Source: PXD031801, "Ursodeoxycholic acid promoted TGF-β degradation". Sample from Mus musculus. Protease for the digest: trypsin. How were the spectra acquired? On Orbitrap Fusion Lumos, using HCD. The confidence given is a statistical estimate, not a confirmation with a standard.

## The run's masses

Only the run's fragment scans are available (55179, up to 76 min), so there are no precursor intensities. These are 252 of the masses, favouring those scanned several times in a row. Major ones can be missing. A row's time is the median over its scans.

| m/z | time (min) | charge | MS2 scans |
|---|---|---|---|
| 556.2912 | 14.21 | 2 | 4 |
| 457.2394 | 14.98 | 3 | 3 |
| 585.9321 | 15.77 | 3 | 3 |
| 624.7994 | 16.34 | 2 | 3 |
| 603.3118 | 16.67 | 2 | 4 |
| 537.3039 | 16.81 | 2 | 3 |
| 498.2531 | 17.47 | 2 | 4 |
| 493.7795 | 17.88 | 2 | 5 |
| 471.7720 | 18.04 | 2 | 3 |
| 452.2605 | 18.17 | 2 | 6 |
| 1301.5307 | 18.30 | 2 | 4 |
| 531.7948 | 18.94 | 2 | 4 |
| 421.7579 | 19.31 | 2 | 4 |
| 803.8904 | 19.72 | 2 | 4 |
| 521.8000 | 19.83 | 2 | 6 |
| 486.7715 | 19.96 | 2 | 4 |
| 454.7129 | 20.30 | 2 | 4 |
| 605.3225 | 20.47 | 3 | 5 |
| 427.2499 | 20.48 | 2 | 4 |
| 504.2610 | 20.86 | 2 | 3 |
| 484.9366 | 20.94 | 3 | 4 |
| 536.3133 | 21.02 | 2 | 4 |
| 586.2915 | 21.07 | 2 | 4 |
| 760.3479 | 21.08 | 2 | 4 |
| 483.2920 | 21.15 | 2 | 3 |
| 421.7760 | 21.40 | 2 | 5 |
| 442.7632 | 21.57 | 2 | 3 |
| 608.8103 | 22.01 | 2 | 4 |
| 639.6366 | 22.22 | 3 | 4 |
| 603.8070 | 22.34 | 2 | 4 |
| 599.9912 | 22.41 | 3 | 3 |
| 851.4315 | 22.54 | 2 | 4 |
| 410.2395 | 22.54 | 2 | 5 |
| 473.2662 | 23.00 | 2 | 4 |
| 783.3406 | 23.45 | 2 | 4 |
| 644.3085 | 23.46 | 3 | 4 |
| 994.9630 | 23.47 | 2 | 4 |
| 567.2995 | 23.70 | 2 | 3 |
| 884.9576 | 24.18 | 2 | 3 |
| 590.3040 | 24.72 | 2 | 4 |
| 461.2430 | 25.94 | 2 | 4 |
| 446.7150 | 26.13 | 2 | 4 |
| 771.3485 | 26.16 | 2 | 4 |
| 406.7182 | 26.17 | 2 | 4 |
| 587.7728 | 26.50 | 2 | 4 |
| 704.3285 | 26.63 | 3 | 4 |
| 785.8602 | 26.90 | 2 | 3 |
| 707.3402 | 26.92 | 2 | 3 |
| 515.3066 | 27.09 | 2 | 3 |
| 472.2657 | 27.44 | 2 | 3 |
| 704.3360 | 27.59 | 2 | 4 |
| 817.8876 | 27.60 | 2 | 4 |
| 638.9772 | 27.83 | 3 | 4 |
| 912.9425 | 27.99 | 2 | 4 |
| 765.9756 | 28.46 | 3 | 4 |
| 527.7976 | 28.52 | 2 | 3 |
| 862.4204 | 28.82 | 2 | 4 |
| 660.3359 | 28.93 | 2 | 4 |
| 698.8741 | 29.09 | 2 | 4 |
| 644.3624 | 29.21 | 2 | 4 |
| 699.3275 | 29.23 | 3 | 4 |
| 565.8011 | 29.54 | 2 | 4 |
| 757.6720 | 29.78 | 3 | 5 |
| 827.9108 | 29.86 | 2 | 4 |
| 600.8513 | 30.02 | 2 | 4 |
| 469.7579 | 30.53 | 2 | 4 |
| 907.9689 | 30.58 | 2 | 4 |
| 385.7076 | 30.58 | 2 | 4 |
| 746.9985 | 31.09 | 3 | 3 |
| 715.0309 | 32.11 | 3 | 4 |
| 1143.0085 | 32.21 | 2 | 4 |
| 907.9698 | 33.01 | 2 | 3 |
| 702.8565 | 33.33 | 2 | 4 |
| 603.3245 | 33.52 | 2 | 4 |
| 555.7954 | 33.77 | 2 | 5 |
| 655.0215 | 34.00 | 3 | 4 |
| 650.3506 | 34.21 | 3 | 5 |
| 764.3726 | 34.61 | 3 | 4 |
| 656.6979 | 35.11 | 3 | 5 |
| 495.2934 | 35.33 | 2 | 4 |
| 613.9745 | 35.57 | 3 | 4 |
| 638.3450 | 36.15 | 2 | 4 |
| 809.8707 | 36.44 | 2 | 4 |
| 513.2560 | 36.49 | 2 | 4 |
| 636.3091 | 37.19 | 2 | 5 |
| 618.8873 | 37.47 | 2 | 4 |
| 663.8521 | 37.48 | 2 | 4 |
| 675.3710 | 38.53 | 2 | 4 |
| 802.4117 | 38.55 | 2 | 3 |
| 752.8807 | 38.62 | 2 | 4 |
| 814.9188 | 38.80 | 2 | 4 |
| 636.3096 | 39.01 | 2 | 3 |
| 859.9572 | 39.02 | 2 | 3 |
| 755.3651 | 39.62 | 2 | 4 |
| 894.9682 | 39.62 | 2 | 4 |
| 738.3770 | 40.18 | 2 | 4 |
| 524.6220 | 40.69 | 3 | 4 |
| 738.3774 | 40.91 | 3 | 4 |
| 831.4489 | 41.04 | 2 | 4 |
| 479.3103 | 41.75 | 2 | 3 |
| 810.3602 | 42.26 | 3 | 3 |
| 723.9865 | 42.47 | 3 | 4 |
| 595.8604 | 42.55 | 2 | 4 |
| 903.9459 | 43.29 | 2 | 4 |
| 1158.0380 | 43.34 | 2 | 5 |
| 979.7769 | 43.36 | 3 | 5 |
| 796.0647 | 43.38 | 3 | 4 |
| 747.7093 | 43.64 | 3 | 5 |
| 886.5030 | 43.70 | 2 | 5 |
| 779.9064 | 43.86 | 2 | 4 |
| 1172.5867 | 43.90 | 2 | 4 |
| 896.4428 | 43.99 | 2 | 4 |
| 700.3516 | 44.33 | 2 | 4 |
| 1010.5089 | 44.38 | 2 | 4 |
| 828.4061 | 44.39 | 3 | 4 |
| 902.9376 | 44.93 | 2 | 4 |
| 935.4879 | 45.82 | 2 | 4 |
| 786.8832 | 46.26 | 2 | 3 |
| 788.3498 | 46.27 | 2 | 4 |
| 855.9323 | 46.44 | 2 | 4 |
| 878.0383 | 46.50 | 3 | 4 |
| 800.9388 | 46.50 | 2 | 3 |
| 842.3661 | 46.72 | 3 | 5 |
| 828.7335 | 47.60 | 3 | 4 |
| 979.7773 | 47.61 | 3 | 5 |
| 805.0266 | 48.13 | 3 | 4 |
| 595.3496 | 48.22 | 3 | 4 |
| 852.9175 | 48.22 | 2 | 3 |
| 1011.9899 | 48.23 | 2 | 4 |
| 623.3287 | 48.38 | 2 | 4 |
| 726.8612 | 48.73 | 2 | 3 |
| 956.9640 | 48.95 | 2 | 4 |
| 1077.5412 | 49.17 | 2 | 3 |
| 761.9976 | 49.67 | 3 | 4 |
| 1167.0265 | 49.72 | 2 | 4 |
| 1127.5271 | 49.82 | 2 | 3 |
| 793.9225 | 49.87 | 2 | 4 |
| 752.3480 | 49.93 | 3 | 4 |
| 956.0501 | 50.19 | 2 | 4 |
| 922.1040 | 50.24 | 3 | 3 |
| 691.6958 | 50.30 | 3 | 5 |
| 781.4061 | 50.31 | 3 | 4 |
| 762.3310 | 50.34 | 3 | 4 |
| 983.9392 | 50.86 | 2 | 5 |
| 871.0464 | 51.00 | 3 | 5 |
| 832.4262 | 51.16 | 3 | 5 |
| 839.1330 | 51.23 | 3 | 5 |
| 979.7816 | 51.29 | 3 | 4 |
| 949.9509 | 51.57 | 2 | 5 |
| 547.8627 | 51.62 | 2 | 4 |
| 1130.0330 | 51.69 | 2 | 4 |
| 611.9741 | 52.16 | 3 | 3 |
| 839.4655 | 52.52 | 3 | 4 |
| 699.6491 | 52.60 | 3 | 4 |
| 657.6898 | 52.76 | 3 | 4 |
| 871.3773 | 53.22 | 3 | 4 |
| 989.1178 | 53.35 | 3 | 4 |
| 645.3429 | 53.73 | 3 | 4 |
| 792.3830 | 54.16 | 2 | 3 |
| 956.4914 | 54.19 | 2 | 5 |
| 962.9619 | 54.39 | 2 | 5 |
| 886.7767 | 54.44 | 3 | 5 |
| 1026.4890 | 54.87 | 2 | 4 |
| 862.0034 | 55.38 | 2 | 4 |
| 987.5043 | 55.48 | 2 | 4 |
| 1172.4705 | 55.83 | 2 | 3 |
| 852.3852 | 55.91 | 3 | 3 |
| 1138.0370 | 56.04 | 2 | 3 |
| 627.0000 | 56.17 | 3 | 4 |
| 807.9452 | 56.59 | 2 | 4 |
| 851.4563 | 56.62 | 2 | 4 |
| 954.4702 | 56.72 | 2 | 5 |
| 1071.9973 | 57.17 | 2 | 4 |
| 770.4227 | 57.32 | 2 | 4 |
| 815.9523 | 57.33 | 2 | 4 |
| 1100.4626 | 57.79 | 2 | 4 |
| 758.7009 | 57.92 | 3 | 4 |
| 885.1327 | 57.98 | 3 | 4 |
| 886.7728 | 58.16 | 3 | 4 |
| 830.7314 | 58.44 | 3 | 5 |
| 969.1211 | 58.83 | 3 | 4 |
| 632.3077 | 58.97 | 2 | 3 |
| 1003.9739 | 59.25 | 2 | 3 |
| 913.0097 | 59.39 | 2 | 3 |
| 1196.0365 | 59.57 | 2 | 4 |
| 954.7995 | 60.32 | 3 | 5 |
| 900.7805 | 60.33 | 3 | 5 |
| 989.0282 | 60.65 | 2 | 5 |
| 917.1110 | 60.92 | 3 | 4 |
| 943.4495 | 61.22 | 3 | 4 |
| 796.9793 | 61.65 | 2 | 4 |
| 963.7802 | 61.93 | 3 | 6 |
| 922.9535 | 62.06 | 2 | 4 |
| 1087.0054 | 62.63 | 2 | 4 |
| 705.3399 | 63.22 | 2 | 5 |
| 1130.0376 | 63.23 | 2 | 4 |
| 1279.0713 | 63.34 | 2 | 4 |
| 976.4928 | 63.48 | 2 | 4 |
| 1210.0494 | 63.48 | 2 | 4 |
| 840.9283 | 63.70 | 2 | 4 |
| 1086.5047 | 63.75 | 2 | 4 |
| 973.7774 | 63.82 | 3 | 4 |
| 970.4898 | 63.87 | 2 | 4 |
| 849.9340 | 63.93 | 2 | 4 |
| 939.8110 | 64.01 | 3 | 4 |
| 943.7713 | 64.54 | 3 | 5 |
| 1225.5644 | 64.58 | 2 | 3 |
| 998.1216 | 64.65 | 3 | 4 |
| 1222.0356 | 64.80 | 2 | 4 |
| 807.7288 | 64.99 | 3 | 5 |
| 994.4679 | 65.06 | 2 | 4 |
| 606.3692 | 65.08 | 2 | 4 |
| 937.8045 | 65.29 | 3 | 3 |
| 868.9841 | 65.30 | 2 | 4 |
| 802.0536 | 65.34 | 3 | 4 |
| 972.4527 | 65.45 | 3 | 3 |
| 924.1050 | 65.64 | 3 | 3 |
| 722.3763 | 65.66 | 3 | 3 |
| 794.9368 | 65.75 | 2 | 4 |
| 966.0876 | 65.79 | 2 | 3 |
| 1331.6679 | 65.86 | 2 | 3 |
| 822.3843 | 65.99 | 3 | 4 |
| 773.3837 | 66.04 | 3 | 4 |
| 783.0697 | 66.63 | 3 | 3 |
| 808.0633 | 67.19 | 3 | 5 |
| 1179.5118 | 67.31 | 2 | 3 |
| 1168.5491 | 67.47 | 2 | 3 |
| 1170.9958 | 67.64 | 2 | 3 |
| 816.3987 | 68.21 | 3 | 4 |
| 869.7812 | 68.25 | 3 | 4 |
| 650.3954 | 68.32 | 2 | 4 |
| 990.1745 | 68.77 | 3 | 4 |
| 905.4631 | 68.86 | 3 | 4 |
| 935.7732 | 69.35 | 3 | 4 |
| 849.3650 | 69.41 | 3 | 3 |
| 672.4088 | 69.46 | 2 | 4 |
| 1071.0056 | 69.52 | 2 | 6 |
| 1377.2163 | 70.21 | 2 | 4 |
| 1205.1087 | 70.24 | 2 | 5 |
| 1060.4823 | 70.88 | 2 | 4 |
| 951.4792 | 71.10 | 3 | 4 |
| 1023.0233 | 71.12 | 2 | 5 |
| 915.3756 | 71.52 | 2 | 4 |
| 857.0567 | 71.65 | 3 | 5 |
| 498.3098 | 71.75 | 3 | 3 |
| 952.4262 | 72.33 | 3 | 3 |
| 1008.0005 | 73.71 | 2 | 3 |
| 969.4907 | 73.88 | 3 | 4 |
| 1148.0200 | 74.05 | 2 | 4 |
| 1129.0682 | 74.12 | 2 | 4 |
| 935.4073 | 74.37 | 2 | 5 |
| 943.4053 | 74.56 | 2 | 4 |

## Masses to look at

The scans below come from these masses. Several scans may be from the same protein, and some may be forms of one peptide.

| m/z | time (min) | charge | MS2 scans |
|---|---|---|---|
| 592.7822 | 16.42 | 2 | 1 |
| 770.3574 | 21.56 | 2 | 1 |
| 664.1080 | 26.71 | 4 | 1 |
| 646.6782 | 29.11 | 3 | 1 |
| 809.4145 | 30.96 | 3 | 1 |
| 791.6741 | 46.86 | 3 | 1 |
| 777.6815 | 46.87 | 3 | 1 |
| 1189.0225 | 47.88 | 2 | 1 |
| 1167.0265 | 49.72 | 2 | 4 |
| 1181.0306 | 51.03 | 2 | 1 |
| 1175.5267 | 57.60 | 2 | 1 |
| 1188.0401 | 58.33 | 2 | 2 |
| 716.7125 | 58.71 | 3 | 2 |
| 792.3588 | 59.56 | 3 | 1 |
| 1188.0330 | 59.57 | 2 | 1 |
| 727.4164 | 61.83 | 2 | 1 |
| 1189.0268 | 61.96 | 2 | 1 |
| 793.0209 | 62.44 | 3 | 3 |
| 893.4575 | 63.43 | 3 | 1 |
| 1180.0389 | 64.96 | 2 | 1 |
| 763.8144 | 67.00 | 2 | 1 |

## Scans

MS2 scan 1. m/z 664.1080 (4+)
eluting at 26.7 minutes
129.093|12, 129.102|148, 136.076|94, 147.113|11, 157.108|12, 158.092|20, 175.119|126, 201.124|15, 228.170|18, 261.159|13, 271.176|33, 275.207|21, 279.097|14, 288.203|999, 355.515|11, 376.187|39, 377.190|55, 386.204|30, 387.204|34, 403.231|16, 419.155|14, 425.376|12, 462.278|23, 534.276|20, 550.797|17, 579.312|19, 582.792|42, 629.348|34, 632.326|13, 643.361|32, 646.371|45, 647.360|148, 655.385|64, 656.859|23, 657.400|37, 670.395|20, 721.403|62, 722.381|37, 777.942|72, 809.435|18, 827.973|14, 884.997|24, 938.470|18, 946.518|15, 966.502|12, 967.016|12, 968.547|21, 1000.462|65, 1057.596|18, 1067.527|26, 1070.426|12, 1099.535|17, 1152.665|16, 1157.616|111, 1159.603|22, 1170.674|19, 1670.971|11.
First choice: VKETTYYDVLGVKPNATQEELKK - almost certain, 99%
Protein: DnaJ homolog subfamily A member 1 (Dnaja1, P63037)
Assignments: 129.10: y1-H2O+; 136.08: immonium Y; 147.11: y1+; 228.17: b2+; 275.21: y2+; 579.31: y10++; 629.35: y5-NH3+; 643.36: y11++; 646.37: y5+; 721.40: y13++; 722.38: b6+; 777.94: y14++; 885.00: y16++; 946.52: y8+; 1000.46: b8+; 1099.54: b9+; 1157.62: y10+

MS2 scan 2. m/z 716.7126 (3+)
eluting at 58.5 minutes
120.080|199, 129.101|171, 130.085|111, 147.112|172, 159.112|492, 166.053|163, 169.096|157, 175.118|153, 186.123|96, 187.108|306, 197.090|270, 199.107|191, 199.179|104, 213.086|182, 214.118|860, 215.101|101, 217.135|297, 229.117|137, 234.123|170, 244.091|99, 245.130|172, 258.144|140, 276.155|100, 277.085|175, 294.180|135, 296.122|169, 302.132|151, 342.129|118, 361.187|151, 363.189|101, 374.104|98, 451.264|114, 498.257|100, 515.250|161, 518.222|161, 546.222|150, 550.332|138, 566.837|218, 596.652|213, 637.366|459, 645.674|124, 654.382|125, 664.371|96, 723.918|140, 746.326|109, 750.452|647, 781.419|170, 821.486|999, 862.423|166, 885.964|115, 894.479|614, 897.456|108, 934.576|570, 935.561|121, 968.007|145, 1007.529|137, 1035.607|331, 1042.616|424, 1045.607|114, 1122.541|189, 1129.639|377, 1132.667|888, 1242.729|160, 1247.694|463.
First choice: VNFPEN(deam)GFLSPDKLSLLEK - almost certain, 98%
Protein: DnaJ homolog subfamily A member 1 (Dnaja1, P63037)
Assignments: 120.08: immonium F; 129.10: y1-H2O+; 130.09: y1-NH3+; 147.11: y1+; 186.12: a2+; 197.09: b2-NH3+; 214.12: b2+; 258.14: y2-H2O+; 276.16: y2+; 342.13: internal PEN(deam); 361.19: b3+; 546.22: internal PEN(deam)GF; 596.65: y16+++; 645.67: y17+++; 654.38: internal PDKLSL; 723.92: y13++; 781.42: y14++; 885.96: y16-NH3++; 894.48: y16++; 968.01: y17++; 1042.62: y9+; 1129.64: y10+; 1242.73: y11+

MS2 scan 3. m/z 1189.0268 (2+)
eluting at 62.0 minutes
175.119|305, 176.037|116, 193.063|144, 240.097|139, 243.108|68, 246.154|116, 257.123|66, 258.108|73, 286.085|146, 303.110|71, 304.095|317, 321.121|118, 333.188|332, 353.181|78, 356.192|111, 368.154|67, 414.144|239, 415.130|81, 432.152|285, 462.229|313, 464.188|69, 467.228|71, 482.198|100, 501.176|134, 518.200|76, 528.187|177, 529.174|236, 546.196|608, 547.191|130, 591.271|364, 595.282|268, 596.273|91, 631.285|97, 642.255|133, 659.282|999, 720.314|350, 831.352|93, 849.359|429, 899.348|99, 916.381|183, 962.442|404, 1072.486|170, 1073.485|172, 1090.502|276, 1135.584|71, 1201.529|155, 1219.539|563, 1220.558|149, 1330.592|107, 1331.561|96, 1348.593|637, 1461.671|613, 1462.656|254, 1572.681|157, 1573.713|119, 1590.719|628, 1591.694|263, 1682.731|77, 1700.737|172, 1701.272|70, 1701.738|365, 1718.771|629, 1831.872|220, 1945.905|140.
First choice: (fo)-M(ox)QQNIQELEEQLEEEESAR - about even, 60%
Assignments: 175.12: y1+; 176.04: b1+; 240.10: b2-CH4SO+; 243.11: internal QN; 246.15: y2+; 257.12: internal QQ; 258.11: internal QE; 286.09: b2-H2O+; 304.10: b2+; 333.19: y3+; 356.19: internal QNI; 368.15: b3-CH4SO+; 414.14: b3-H2O+; 415.13: b3-NH3+; 432.15: b3+; 462.23: y4+; 482.20: b4-CH4SO+; 518.20: a4+; 528.19: b4-H2O+; 529.17: b4-NH3+; 546.20: b4+; 591.27: y5+; 595.28: b5-CH4SO+; 631.29: a5+; 642.26: b5-NH3+; 659.28: b5+; 720.31: y6+; 831.35: y7-H2O+; 849.36: y7+; 899.35: b7-NH3+; 916.38: b7+; 962.44: y8+; 1072.49: y9-H2O+; 1073.49: y9-NH3+; 1090.50: y9+; 1201.53: y10-H2O+; 1219.54: y10+; 1331.56: y11-NH3+; 1348.59: y11+; 1461.67: y12+; 1572.68: y13-H2O+; 1590.72: y13+; 1700.74: y14-H2O+; 1701.74: y14-NH3+; 1718.77: y14+; 1831.87: y15+; 1945.91: y16+

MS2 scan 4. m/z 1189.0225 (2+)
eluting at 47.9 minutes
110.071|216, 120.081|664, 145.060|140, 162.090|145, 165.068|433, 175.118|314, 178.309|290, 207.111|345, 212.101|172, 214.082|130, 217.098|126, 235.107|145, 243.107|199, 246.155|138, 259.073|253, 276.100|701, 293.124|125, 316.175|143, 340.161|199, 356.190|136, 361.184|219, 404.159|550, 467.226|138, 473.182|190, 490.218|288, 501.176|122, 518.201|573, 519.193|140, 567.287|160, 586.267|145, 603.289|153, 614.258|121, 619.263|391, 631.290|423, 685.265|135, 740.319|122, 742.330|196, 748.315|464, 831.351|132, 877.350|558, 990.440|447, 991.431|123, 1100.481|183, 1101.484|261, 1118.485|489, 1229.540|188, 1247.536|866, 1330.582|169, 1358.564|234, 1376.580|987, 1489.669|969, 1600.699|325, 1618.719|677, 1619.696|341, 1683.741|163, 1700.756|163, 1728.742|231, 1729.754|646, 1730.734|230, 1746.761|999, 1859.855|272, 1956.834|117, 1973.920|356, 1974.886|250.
First choice: M(ox)QQNIQELEEQLEEEES(fo)AR - highly likely, 90%
Assignments: 175.12: y1+; 212.10: b2-CH4SO+; 243.11: internal QN; 246.16: y2+; 259.07: b2-NH3+; 276.10: b2+; 340.16: b3-CH4SO+; 356.19: internal QNI; 361.18: y3+; 404.16: b3+; 490.22: y4+; 501.18: b4-NH3+; 518.20: b4+; 567.29: b5-CH4SO+; 603.29: a5+; 614.26: b5-NH3+; 619.26: y5+; 631.29: b5+; 742.33: b6-NH3+; 748.32: y6+; 877.35: y7+; 990.44: y8+; 1100.48: y9-H2O+; 1101.48: y9-NH3+; 1118.49: y9+; 1229.54: y10-H2O+; 1247.54: y10+; 1358.56: y11-H2O+; 1376.58: y11+; 1489.67: y12+; 1600.70: y13-H2O+; 1618.72: y13+; 1728.74: y14-H2O+; 1729.75: y14-NH3+; 1746.76: y14+; 1859.86: y15+; 1956.83: y16-NH3+; 1973.92: y16+

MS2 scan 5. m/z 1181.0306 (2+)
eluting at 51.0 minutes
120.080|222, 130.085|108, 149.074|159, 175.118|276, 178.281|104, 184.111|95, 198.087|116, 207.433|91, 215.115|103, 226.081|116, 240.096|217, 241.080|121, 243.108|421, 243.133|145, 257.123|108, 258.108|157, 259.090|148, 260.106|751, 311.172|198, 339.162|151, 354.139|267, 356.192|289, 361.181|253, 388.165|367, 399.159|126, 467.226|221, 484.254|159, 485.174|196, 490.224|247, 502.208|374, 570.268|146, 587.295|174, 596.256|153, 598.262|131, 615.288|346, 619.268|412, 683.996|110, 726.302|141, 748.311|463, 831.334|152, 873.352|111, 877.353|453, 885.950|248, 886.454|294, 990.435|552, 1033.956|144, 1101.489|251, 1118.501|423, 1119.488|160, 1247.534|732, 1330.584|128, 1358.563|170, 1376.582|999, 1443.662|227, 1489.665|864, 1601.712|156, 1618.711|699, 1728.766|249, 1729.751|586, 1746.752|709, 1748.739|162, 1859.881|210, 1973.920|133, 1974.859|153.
Against scan 4, the neutral mass is about 15.98 Da lighter. Recurring here: that scan's y8+, y9+, y10+, y11+, y12+, y13+, y14+ and y16+. Shifted by that mass: scan 4's b3+ to 388.17, b4+ to 502.21.
First choice: MQQNIQELEEQLEEEES(fo)AR - highly likely, 85%
Assignments: 175.12: y1+; 215.12: internal QN-CO; 240.10: internal QE-H2O; 241.08: internal EE-H2O; 243.11: internal QN; 243.13: internal EL; 257.12: internal QQ; 258.11: internal QE; 259.09: internal EE; 260.11: b2+; 356.19: internal QNI; 361.18: y3+; 388.17: b3+; 484.25: internal QQNI; 485.17: b4-NH3+; 490.22: y4+; 502.21: b4+; 587.30: a5+; 598.26: b5-NH3+; 615.29: b5+; 619.27: y5+; 748.31: y6+; 877.35: y7+; 990.44: y8+; 1118.50: y9+; 1247.53: y10+; 1358.56: y11-H2O+; 1376.58: y11+; 1489.67: y12+; 1618.71: y13+; 1728.77: y14-H2O+; 1729.75: y14-NH3+; 1746.75: y14+; 1973.92: y16+

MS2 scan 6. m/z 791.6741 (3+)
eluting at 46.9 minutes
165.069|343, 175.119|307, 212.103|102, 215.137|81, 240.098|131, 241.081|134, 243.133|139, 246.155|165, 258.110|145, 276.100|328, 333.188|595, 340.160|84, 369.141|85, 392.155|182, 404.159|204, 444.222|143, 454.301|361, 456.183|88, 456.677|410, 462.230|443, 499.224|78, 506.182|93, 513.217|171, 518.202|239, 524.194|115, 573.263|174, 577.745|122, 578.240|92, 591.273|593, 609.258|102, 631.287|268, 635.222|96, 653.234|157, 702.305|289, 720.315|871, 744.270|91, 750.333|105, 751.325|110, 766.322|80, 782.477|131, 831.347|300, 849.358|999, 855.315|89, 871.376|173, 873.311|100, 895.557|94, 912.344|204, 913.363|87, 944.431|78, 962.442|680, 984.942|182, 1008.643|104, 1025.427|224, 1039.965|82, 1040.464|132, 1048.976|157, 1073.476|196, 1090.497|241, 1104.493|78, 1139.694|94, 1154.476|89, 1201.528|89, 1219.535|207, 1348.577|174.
Compared with scan 4, the neutral mass is about 4.03 Da lighter. Recurring here: scan 4's b2+, b3+, b4+, b5+, y1+ and y2+.
First choice: M(ox)QQNIQELEEQLEEEESAR plus an aluminium ion in place of three protons (+23.958 Da), site not determined - highly likely, 90%
Assignments: 175.12: y1+; 212.10: b2-CH4SO+; 215.14: internal LE-CO; 240.10: internal EQ-H2O; 243.13: internal LE; 246.16: y2+; 258.11: internal EQ; 276.10: b2+; 333.19: y3+; 340.16: b3-CH4SO+; 404.16: b3+; 444.22: y4-H2O+; 462.23: y4+; 518.20: b4+; 524.19: internal QE(al)LE; 573.26: y5-H2O+; 591.27: y5+; 631.29: b5+; 702.31: y6-H2O+; 720.32: y6+; 831.35: y7-H2O+; 849.36: y7+; 912.34: b7+; 944.43: y8-H2O+; 962.44: y8+; 1025.43: b8+; 1073.48: y9-NH3+; 1090.50: y9+; 1104.49: y18-H2O++; 1154.48: b9+; 1201.53: y10-H2O+; 1219.54: y10+; 1348.58: y11+

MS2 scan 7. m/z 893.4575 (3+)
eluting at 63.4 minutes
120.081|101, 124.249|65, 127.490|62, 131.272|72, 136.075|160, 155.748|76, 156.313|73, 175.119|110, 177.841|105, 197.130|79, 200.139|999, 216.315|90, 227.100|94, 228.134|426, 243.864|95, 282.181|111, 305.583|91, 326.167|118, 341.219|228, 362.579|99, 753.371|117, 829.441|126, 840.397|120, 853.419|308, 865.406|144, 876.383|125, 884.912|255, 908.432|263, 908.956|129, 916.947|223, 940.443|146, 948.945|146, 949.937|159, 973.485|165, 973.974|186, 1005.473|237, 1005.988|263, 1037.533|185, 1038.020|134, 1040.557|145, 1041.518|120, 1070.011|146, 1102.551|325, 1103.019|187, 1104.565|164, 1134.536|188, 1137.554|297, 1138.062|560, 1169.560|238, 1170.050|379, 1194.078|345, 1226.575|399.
First choice: unidentified

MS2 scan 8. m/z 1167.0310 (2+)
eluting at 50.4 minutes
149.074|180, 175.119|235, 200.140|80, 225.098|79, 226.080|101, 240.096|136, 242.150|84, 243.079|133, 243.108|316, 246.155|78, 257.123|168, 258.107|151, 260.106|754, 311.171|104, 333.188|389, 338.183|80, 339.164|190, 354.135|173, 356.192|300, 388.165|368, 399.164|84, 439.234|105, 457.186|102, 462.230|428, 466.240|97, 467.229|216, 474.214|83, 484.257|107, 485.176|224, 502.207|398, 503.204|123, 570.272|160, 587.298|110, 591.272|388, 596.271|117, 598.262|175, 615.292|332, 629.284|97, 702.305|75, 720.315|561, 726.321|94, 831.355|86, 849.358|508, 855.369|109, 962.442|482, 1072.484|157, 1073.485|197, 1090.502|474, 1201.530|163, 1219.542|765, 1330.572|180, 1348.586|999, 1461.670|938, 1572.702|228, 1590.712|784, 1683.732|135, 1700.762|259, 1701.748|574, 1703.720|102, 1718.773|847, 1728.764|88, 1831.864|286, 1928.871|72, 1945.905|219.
Relative to scan 5, the neutral mass is about 28.00 Da lighter. Shared peaks include that scan's b2+, b3+, b4+, b5+ and y1+. Moved by the same mass: scan 5's y3+ to 333.19, y4+ to 462.23, y5+ to 591.27, y6+ to 720.32, y7+ to 849.36.
First choice: MQQNIQELEEQLEEEESAR - almost certain, 99%
Assignments: 175.12: y1+; 240.10: internal QE-H2O; 242.15: internal IQ; 243.08: b2-NH3+; 243.11: internal QN; 246.16: y2+; 257.12: internal QQ; 258.11: internal QE; 260.11: b2+; 333.19: y3+; 356.19: internal QNI; 388.17: b3+; 462.23: y4+; 474.21: a4+; 502.21: b4+; 587.30: a5+; 591.27: y5+; 598.26: b5-NH3+; 615.29: b5+; 702.31: y6-H2O+; 720.32: y6+; 726.32: b6-NH3+; 831.36: y7-H2O+; 849.36: y7+; 855.37: b7-NH3+; 962.44: y8+; 1072.48: y9-H2O+; 1073.49: y9-H2O+ isotope; 1090.50: y9+; 1201.53: y10-H2O+; 1219.54: y10+; 1330.57: y11-H2O+; 1348.59: y11+; 1461.67: y12+; 1572.70: y13-H2O+; 1590.71: y13+; 1700.76: y14-H2O+; 1701.75: y14-NH3+; 1718.77: y14+; 1831.86: y15+; 1928.87: y16-NH3+; 1945.91: y16+

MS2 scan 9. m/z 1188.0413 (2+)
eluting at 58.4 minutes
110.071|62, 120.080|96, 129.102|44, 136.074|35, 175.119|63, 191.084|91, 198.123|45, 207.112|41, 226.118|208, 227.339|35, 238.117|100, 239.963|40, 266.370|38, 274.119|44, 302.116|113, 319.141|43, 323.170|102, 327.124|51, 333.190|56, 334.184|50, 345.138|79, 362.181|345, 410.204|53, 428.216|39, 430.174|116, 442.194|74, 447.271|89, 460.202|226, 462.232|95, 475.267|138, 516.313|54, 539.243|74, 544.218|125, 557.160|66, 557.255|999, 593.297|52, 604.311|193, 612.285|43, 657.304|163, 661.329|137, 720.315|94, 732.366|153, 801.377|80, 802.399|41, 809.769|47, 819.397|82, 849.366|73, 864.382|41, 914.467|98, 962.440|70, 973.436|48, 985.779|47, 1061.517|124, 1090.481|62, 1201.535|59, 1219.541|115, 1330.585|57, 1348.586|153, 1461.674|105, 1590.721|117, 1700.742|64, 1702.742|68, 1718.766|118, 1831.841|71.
Relative to scan 8, the neutral mass is about 42.02 Da heavier. Recurring here: that scan's y8+, y9+, y10+, y11+, y12+, y13+, y14+ and y15+. Moved by the same mass: scan 8's b3+ to 430.17, b4+ to 544.22, b5+ to 657.30.
First choice: (ac)-MQQNIQELEEQLEEEESAR - highly likely, 90%
Assignments: 175.12: y1+; 274.12: a2+; 302.12: b2+; 333.19: y3+; 430.17: b3+; 462.23: y4+; 544.22: b4+; 657.30: b5+; 720.32: y6+; 849.37: y7+; 962.44: y8+; 973.44: y16++; 1090.48: y9+; 1201.54: y10-H2O+; 1219.54: y10+; 1330.59: y11-H2O+; 1348.59: y11+; 1461.67: y12+; 1590.72: y13+; 1700.74: y14-H2O+; 1718.77: y14+; 1831.84: y15+

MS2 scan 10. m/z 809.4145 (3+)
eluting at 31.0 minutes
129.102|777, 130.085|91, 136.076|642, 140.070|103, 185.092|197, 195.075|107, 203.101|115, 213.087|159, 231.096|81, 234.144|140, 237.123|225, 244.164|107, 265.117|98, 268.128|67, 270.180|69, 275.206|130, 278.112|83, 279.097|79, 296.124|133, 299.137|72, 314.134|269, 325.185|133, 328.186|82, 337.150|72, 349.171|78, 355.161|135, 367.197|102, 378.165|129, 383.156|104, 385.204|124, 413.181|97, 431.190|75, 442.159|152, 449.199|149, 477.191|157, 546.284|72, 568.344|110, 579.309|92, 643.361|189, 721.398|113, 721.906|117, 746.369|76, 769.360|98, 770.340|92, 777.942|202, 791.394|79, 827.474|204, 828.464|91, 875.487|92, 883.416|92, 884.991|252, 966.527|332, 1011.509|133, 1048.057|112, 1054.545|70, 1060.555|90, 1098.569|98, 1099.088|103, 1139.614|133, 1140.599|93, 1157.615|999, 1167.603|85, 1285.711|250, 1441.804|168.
Compared with scan 1, this peptide measures about 227.18 Da lighter. Shared peaks include that scan's y2+, y10+, y10++, y11++, y13++, y14++ and y16++.
First choice: ETTYYDVLGVKPNATQEELKK - highly likely, 90%
Protein: DnaJ homolog subfamily A member 1 (Dnaja1, P63037)
Assignments: 129.10: y1-H2O+; 130.09: y1-NH3+; 136.08: immonium Y; 203.10: a2+; 213.09: b2-H2O+; 231.10: b2+; 237.12: internal TY-CO; 265.12: internal TY; 270.18: internal VLG; 275.21: y2+; 279.10: internal YD; 314.13: b3-H2O+; 328.19: internal DVL; 378.17: internal YDV; 385.20: internal DVLG; 442.16: internal YYD; 477.19: b4-H2O+; 579.31: y10++; 643.36: y11++; 721.40: y13++; 777.94: y14++; 827.47: y15++; 875.49: y7+; 884.99: y16++; 966.53: y17++; 1048.06: y18++; 1060.56: y9+; 1098.57: y19++; 1139.61: y10-H2O+; 1140.60: y10-NH3+; 1157.62: y10+; 1285.71: y11+; 1441.80: y13+

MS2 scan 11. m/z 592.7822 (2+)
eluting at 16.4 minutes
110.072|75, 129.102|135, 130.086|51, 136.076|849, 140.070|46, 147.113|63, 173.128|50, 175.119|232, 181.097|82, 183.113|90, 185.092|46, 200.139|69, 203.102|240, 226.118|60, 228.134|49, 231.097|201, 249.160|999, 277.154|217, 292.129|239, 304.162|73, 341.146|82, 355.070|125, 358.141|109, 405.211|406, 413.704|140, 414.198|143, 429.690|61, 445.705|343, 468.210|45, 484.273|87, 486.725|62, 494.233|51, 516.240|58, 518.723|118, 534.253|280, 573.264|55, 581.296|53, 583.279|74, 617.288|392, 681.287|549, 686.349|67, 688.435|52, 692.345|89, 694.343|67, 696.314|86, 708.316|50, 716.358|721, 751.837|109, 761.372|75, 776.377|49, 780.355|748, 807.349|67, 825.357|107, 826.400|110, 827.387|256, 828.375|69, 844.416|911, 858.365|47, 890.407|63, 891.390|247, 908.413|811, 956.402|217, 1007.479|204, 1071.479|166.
First choice: LYQVM(ox)ETER - almost certain, 99%
Assignments: 136.08: immonium Y; 175.12: y1+; 200.14: internal QV-CO; 203.10: internal ET-CO; 228.13: internal QV; 231.10: internal ET; 249.16: a2+; 277.15: b2+; 292.13: internal YQ; 304.16: y2+; 341.15: y5++; 405.21: b3+; 445.71: y7-H2O++; 516.24: y4-H2O+; 534.25: y4+; 617.29: y5-CH4SO+; 681.29: y5+; 716.36: y6-CH4SO+; 780.36: b6+; 844.42: y7-CH4SO+; 890.41: y7-H2O+; 891.39: y7-NH3+; 908.41: y7+; 1007.48: y8-CH4SO+; 1071.48: y8+

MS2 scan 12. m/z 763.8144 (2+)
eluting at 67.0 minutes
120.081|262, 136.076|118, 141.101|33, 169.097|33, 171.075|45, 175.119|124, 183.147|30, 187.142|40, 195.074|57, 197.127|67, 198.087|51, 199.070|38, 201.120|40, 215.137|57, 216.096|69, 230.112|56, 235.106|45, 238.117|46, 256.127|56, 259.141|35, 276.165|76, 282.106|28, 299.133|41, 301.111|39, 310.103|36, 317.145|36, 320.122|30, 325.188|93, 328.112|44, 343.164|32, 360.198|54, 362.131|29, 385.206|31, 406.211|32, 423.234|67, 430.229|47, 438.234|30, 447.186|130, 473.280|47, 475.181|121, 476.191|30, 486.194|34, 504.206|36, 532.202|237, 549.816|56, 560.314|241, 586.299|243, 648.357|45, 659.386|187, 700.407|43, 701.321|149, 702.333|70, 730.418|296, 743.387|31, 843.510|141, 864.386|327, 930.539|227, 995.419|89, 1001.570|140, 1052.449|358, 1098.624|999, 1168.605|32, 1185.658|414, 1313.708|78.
First choice: (pyro)-QTDFGMYDYFTR - almost certain, 99%
Assignments: 120.08: immonium F; 136.08: immonium Y; 175.12: y1+; 195.07: b2-H2O+; 259.14: y2-NH3+; 276.17: y2+; 310.10: b3-H2O+; 320.12: internal DFG; 328.11: b3+; 406.21: y3-NH3+; 423.23: y3+; 447.19: a4+; 475.18: b4+; 504.21: a5+; 532.20: b5+; 586.30: y4+; 701.32: y5+; 864.39: y6+; 995.42: y7+; 1052.45: y8+

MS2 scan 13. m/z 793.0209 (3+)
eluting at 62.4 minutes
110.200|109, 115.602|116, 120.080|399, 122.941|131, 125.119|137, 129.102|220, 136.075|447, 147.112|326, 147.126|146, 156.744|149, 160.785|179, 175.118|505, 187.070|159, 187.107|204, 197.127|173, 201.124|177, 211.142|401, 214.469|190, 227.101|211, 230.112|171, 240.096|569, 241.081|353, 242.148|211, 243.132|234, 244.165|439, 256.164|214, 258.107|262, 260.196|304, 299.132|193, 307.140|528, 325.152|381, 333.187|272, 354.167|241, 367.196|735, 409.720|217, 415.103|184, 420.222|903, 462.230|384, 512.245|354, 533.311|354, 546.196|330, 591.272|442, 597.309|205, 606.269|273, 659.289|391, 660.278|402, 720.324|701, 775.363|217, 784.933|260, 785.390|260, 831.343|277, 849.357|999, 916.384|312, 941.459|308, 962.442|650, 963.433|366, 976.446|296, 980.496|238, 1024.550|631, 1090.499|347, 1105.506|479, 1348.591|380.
Compared with scan 6, the neutral mass is about 4.04 Da heavier. Recurring here: that scan's y1+, y3+, y4+, y5+, y7+, y8+, y9+ and y11+. Shifted by that mass: that scan's b7+ to 916.38.
First choice: (fo)-M(ox)QQNIQELEEQLEEEESAR - more likely than not, 75%
Assignments: 175.12: y1+; 240.10: b2-CH4SO+; 333.19: y3+; 462.23: y4+; 546.20: b4+; 591.27: y5+; 659.29: b5+; 831.34: y7-H2O+; 849.36: y7+; 916.38: b7+; 962.44: y8+; 1090.50: y9+; 1348.59: y11+

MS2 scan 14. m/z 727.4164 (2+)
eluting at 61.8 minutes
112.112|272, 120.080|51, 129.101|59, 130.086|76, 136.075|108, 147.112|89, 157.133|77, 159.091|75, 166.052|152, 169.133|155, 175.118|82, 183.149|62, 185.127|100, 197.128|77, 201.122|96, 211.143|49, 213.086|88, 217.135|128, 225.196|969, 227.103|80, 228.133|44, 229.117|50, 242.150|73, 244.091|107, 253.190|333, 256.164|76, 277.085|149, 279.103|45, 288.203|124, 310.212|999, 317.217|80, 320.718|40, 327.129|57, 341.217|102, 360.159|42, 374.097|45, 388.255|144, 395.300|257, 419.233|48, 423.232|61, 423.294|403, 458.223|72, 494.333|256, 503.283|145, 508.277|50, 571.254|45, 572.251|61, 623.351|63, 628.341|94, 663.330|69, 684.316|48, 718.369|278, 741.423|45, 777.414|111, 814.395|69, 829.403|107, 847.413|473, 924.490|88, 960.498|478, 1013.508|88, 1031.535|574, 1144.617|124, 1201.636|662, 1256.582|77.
First choice: (+26)-ILGLAIESQDAGIK - highly likely, 85%
Assignments: 112.11: a1+; 129.10: y1-H2O+; 130.09: y1-NH3+; 147.11: y1+; 157.13: internal LA-CO; 185.13: internal LA; 225.20: a2+; 242.15: internal GLA; 244.09: internal QD; 253.19: b2+; 310.21: b3+; 317.22: y3+; 388.26: y4+; 395.30: a4+; 423.29: b4+; 458.22: internal IESQ; 494.33: b5+; 503.28: y5+; 718.37: y7+; 829.40: y8-H2O+; 847.41: y8+; 960.50: y9+; 1031.54: y10+; 1144.62: y11+; 1201.64: y12+

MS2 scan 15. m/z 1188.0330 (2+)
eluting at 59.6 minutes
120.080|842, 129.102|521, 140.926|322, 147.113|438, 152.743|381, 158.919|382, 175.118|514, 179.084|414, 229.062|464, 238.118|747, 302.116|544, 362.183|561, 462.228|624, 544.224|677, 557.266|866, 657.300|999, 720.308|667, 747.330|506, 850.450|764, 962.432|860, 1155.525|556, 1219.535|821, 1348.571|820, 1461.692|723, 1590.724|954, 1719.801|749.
Compared with scan 6, the neutral mass is about 2.05 Da heavier. Shared peaks include scan 6's y1+, y4+, y6+, y8+, y10+ and y11+.
First choice: (+26)-M(ox)QQNIQELEEQLEEEESAR - highly likely, 90%
Assignments: 175.12: y1+; 238.12: b2-CH4SO+; 302.12: b2+; 462.23: y4+; 544.22: b4+; 657.30: b5+; 720.31: y6+; 962.43: y8+; 1219.54: y10+; 1348.57: y11+; 1461.69: y12+; 1590.72: y13+

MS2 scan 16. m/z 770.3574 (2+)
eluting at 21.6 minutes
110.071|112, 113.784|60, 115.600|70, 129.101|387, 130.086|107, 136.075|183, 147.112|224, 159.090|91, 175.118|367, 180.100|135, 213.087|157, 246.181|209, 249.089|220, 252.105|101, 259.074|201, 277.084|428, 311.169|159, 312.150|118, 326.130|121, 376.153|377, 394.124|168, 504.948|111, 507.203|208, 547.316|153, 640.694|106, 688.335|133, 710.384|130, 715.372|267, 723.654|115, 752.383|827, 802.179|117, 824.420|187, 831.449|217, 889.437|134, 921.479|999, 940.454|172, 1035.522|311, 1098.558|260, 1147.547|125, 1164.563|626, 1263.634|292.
First choice: M(ox)EVENPNYALTSR - almost certain, 99%
Assignments: 136.08: immonium Y; 175.12: y1+; 213.09: b2-CH4SO+; 249.09: a2+; 259.07: b2-H2O+; 277.08: b2+; 376.15: b3+; 547.32: y5+; 688.34: y12-NH3++; 710.38: y6+; 824.42: y7+; 921.48: y8+; 1035.52: y9+; 1147.55: y10-NH3+; 1164.56: y10+; 1263.63: y11+

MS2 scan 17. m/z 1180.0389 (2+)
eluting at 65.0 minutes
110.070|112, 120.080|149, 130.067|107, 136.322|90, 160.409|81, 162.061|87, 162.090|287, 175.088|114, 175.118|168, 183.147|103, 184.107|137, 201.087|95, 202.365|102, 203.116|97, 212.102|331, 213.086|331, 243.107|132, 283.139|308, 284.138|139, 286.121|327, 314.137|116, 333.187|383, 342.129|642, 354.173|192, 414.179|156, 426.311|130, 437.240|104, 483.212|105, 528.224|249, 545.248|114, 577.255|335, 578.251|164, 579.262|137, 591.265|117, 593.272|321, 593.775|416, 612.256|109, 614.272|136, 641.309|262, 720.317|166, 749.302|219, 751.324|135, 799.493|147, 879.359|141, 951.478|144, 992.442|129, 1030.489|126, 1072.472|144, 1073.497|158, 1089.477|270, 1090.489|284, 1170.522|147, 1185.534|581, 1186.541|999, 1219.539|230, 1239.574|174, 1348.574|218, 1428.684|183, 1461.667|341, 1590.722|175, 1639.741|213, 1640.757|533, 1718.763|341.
Relative to scan 15, this peptide measures about 15.99 Da lighter. Shared peaks include scan 15's y1+, y6+, y10+, y11+, y12+ and y13+. Moved by the same mass: scan 15's b2+ to 286.12, b4+ to 528.22, b5+ to 641.31.
First choice: (+26)-MQQNIQELEEQLEEEESAR - highly likely, 85%
Assignments: 130.07: a1+; 175.12: y1+; 286.12: b2+; 333.19: y3+; 414.18: b3+; 528.22: b4+; 591.27: y5+; 641.31: b5+; 720.32: y6+; 1072.47: y9-H2O+; 1090.49: y9+; 1219.54: y10+; 1348.57: y11+; 1461.67: y12+; 1590.72: y13+; 1639.74: b13+; 1718.76: y14+

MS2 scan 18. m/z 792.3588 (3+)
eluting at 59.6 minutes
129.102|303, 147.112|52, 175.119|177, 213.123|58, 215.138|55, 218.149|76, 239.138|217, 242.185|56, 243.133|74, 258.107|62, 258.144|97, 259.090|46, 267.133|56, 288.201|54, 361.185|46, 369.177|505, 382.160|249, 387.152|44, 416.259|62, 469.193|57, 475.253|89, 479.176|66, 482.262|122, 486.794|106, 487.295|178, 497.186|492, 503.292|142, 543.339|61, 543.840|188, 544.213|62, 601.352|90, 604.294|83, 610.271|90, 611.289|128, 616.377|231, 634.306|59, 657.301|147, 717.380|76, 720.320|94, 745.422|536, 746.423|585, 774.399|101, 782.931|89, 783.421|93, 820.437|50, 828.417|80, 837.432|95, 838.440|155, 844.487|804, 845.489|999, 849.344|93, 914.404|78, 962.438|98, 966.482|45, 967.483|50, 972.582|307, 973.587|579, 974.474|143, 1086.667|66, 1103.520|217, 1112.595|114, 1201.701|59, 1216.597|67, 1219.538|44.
First choice: (+26)-M(ox)QQNIQELEEQLEEEESAR - less likely, 35%
Assignments: 175.12: y1+; 544.21: b4+; 610.27: y10++; 657.30: b5+; 720.32: y6+; 849.34: y7+; 914.40: b7+; 962.44: y8+; 1219.54: y10+

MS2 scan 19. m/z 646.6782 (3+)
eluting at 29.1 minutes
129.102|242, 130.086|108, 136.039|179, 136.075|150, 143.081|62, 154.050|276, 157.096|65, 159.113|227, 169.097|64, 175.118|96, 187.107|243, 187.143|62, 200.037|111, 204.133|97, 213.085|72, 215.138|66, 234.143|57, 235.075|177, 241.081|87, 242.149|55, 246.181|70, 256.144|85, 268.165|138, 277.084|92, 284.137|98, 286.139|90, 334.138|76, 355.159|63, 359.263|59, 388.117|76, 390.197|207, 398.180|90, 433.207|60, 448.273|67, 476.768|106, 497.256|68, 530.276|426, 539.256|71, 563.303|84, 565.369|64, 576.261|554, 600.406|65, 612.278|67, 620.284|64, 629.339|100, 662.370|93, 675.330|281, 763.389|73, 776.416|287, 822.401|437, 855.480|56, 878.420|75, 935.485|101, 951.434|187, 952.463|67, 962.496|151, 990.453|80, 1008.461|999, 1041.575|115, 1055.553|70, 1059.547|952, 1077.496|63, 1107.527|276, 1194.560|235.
First choice: VGKDHTLEDEDVIQIVK - highly likely, 90%
Protein: Developmentally-regulated GTP-binding protein 1 (Drg1, P32233)
Assignments: 129.10: a2+; 130.09: y1-NH3+; 157.10: b2+; 246.18: y2+; 268.17: b3-NH3+; 359.26: y3+; 600.41: y5+; 620.28: b11++
Probable second peptide in the scan: VSVGEFVGEGEGK [z=2] - 187.11: b2+; 204.13: y2+; 390.20: y4+; 576.26: y6+; 675.33: y7+; 822.40: y8+; 951.43: y9+; 1008.46: y10+; 1107.53: y11+; 1194.56: y12+

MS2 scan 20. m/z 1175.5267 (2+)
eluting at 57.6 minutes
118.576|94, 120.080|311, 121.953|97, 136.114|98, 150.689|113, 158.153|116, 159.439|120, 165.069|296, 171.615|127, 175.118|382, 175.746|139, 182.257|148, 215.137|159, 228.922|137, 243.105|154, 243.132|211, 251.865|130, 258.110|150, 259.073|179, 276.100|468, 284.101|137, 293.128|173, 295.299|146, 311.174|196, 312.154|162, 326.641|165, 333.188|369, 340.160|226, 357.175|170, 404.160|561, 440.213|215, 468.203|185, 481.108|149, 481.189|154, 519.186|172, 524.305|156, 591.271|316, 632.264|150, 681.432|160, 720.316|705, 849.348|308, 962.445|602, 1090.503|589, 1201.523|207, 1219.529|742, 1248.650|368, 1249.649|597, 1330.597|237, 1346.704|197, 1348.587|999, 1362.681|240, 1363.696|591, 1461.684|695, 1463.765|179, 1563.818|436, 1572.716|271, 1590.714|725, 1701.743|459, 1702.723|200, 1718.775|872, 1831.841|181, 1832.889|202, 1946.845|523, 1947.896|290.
Compared with scan 8, the neutral mass is about 16.99 Da heavier. Shared peaks include scan 8's y8+, y9+, y10+, y11+, y12+, y13+, y14+ and y15+. Moved by the same mass: scan 8's b4+ to 519.19.
First choice: M(ox)QQN(deam)IQELEEQLEEEESAR - highly likely, 90%
Assignments: 175.12: y1+; 215.14: internal EL-CO; 243.13: internal EL; 258.11: internal QE; 259.07: b2-NH3+; 276.10: b2+; 333.19: y3+; 340.16: b3-CH4SO+; 357.18: internal QN(deam)I; 404.16: b3+; 519.19: b4+; 591.27: y5+; 632.26: b5+; 720.32: y6+; 849.35: y7+; 962.45: y8+; 1090.50: y9+; 1201.52: y10-H2O+; 1219.53: y10+; 1330.60: y11-H2O+; 1348.59: y11+; 1461.68: y12+; 1572.72: y13-H2O+; 1590.71: y13+; 1701.74: y14-NH3+; 1718.78: y14+; 1831.84: y15+; 1946.85: y16+

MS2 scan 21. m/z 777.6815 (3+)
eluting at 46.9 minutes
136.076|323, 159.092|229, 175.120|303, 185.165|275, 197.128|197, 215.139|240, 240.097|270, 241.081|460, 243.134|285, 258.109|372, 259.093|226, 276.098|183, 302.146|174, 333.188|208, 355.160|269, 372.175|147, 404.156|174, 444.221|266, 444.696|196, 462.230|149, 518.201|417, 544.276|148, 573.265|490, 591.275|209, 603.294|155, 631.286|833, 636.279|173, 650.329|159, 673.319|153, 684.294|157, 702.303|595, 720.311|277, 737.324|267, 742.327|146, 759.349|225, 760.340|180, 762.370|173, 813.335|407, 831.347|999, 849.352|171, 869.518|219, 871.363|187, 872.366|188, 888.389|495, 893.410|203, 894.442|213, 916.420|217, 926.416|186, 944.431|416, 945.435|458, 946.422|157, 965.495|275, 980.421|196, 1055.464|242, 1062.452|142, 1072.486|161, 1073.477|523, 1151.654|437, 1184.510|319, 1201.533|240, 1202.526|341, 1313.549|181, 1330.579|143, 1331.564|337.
First choice: no reliable match

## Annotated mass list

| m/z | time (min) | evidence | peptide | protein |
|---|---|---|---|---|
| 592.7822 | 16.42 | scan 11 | LYQVM(ox)ETER | - |
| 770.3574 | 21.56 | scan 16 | M(ox)EVENPNYALTSR | - |
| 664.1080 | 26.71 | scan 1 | VKETTYYDVLGVKPNATQEELKK | Dnaja1 |
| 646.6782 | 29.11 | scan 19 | VGKDHTLEDEDVIQIVK | Drg1 |
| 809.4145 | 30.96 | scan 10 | ETTYYDVLGVKPNATQEELKK | Dnaja1 |
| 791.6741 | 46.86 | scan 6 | M(ox)QQNIQELEEQLEEEESAR, carrying an aluminium ion in place of three protons (+23.958 Da) at an undetermined site | - |
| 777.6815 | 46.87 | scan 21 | no label | - |
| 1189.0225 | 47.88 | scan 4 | M(ox)QQNIQELEEQLEEEES(fo)AR | - |
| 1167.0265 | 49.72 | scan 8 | MQQNIQELEEQLEEEESAR | - |
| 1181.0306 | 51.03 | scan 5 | MQQNIQELEEQLEEEES(fo)AR | - |
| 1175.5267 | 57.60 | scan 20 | M(ox)QQN(deam)IQELEEQLEEEESAR | - |
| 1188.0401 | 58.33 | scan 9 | (ac)-MQQNIQELEEQLEEEESAR | - |
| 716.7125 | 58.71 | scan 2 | VNFPEN(deam)GFLSPDKLSLLEK | Dnaja1 |
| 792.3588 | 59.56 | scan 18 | (+26)-M(ox)QQNIQELEEQLEEEESAR (only a guess) | - |
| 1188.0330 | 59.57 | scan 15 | (+26)-M(ox)QQNIQELEEQLEEEESAR | - |
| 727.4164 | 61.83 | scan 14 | (+26)-ILGLAIESQDAGIK | - |
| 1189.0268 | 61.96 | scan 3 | (fo)-M(ox)QQNIQELEEQLEEEESAR (uncertain) | - |
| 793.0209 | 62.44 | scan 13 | (fo)-M(ox)QQNIQELEEQLEEEESAR (uncertain) | - |
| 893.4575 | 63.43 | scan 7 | no label | - |
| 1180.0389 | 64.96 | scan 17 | (+26)-MQQNIQELEEQLEEEESAR | - |
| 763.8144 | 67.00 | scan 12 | (pyro)-QTDFGMYDYFTR | - |

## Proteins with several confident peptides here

- Scans 1, 2 and 10: 3 peptides of DnaJ homolog subfamily A member 1 (Dnaja1, P63037). These scans cover residues 2-24 and 326-344 of its 397 residues.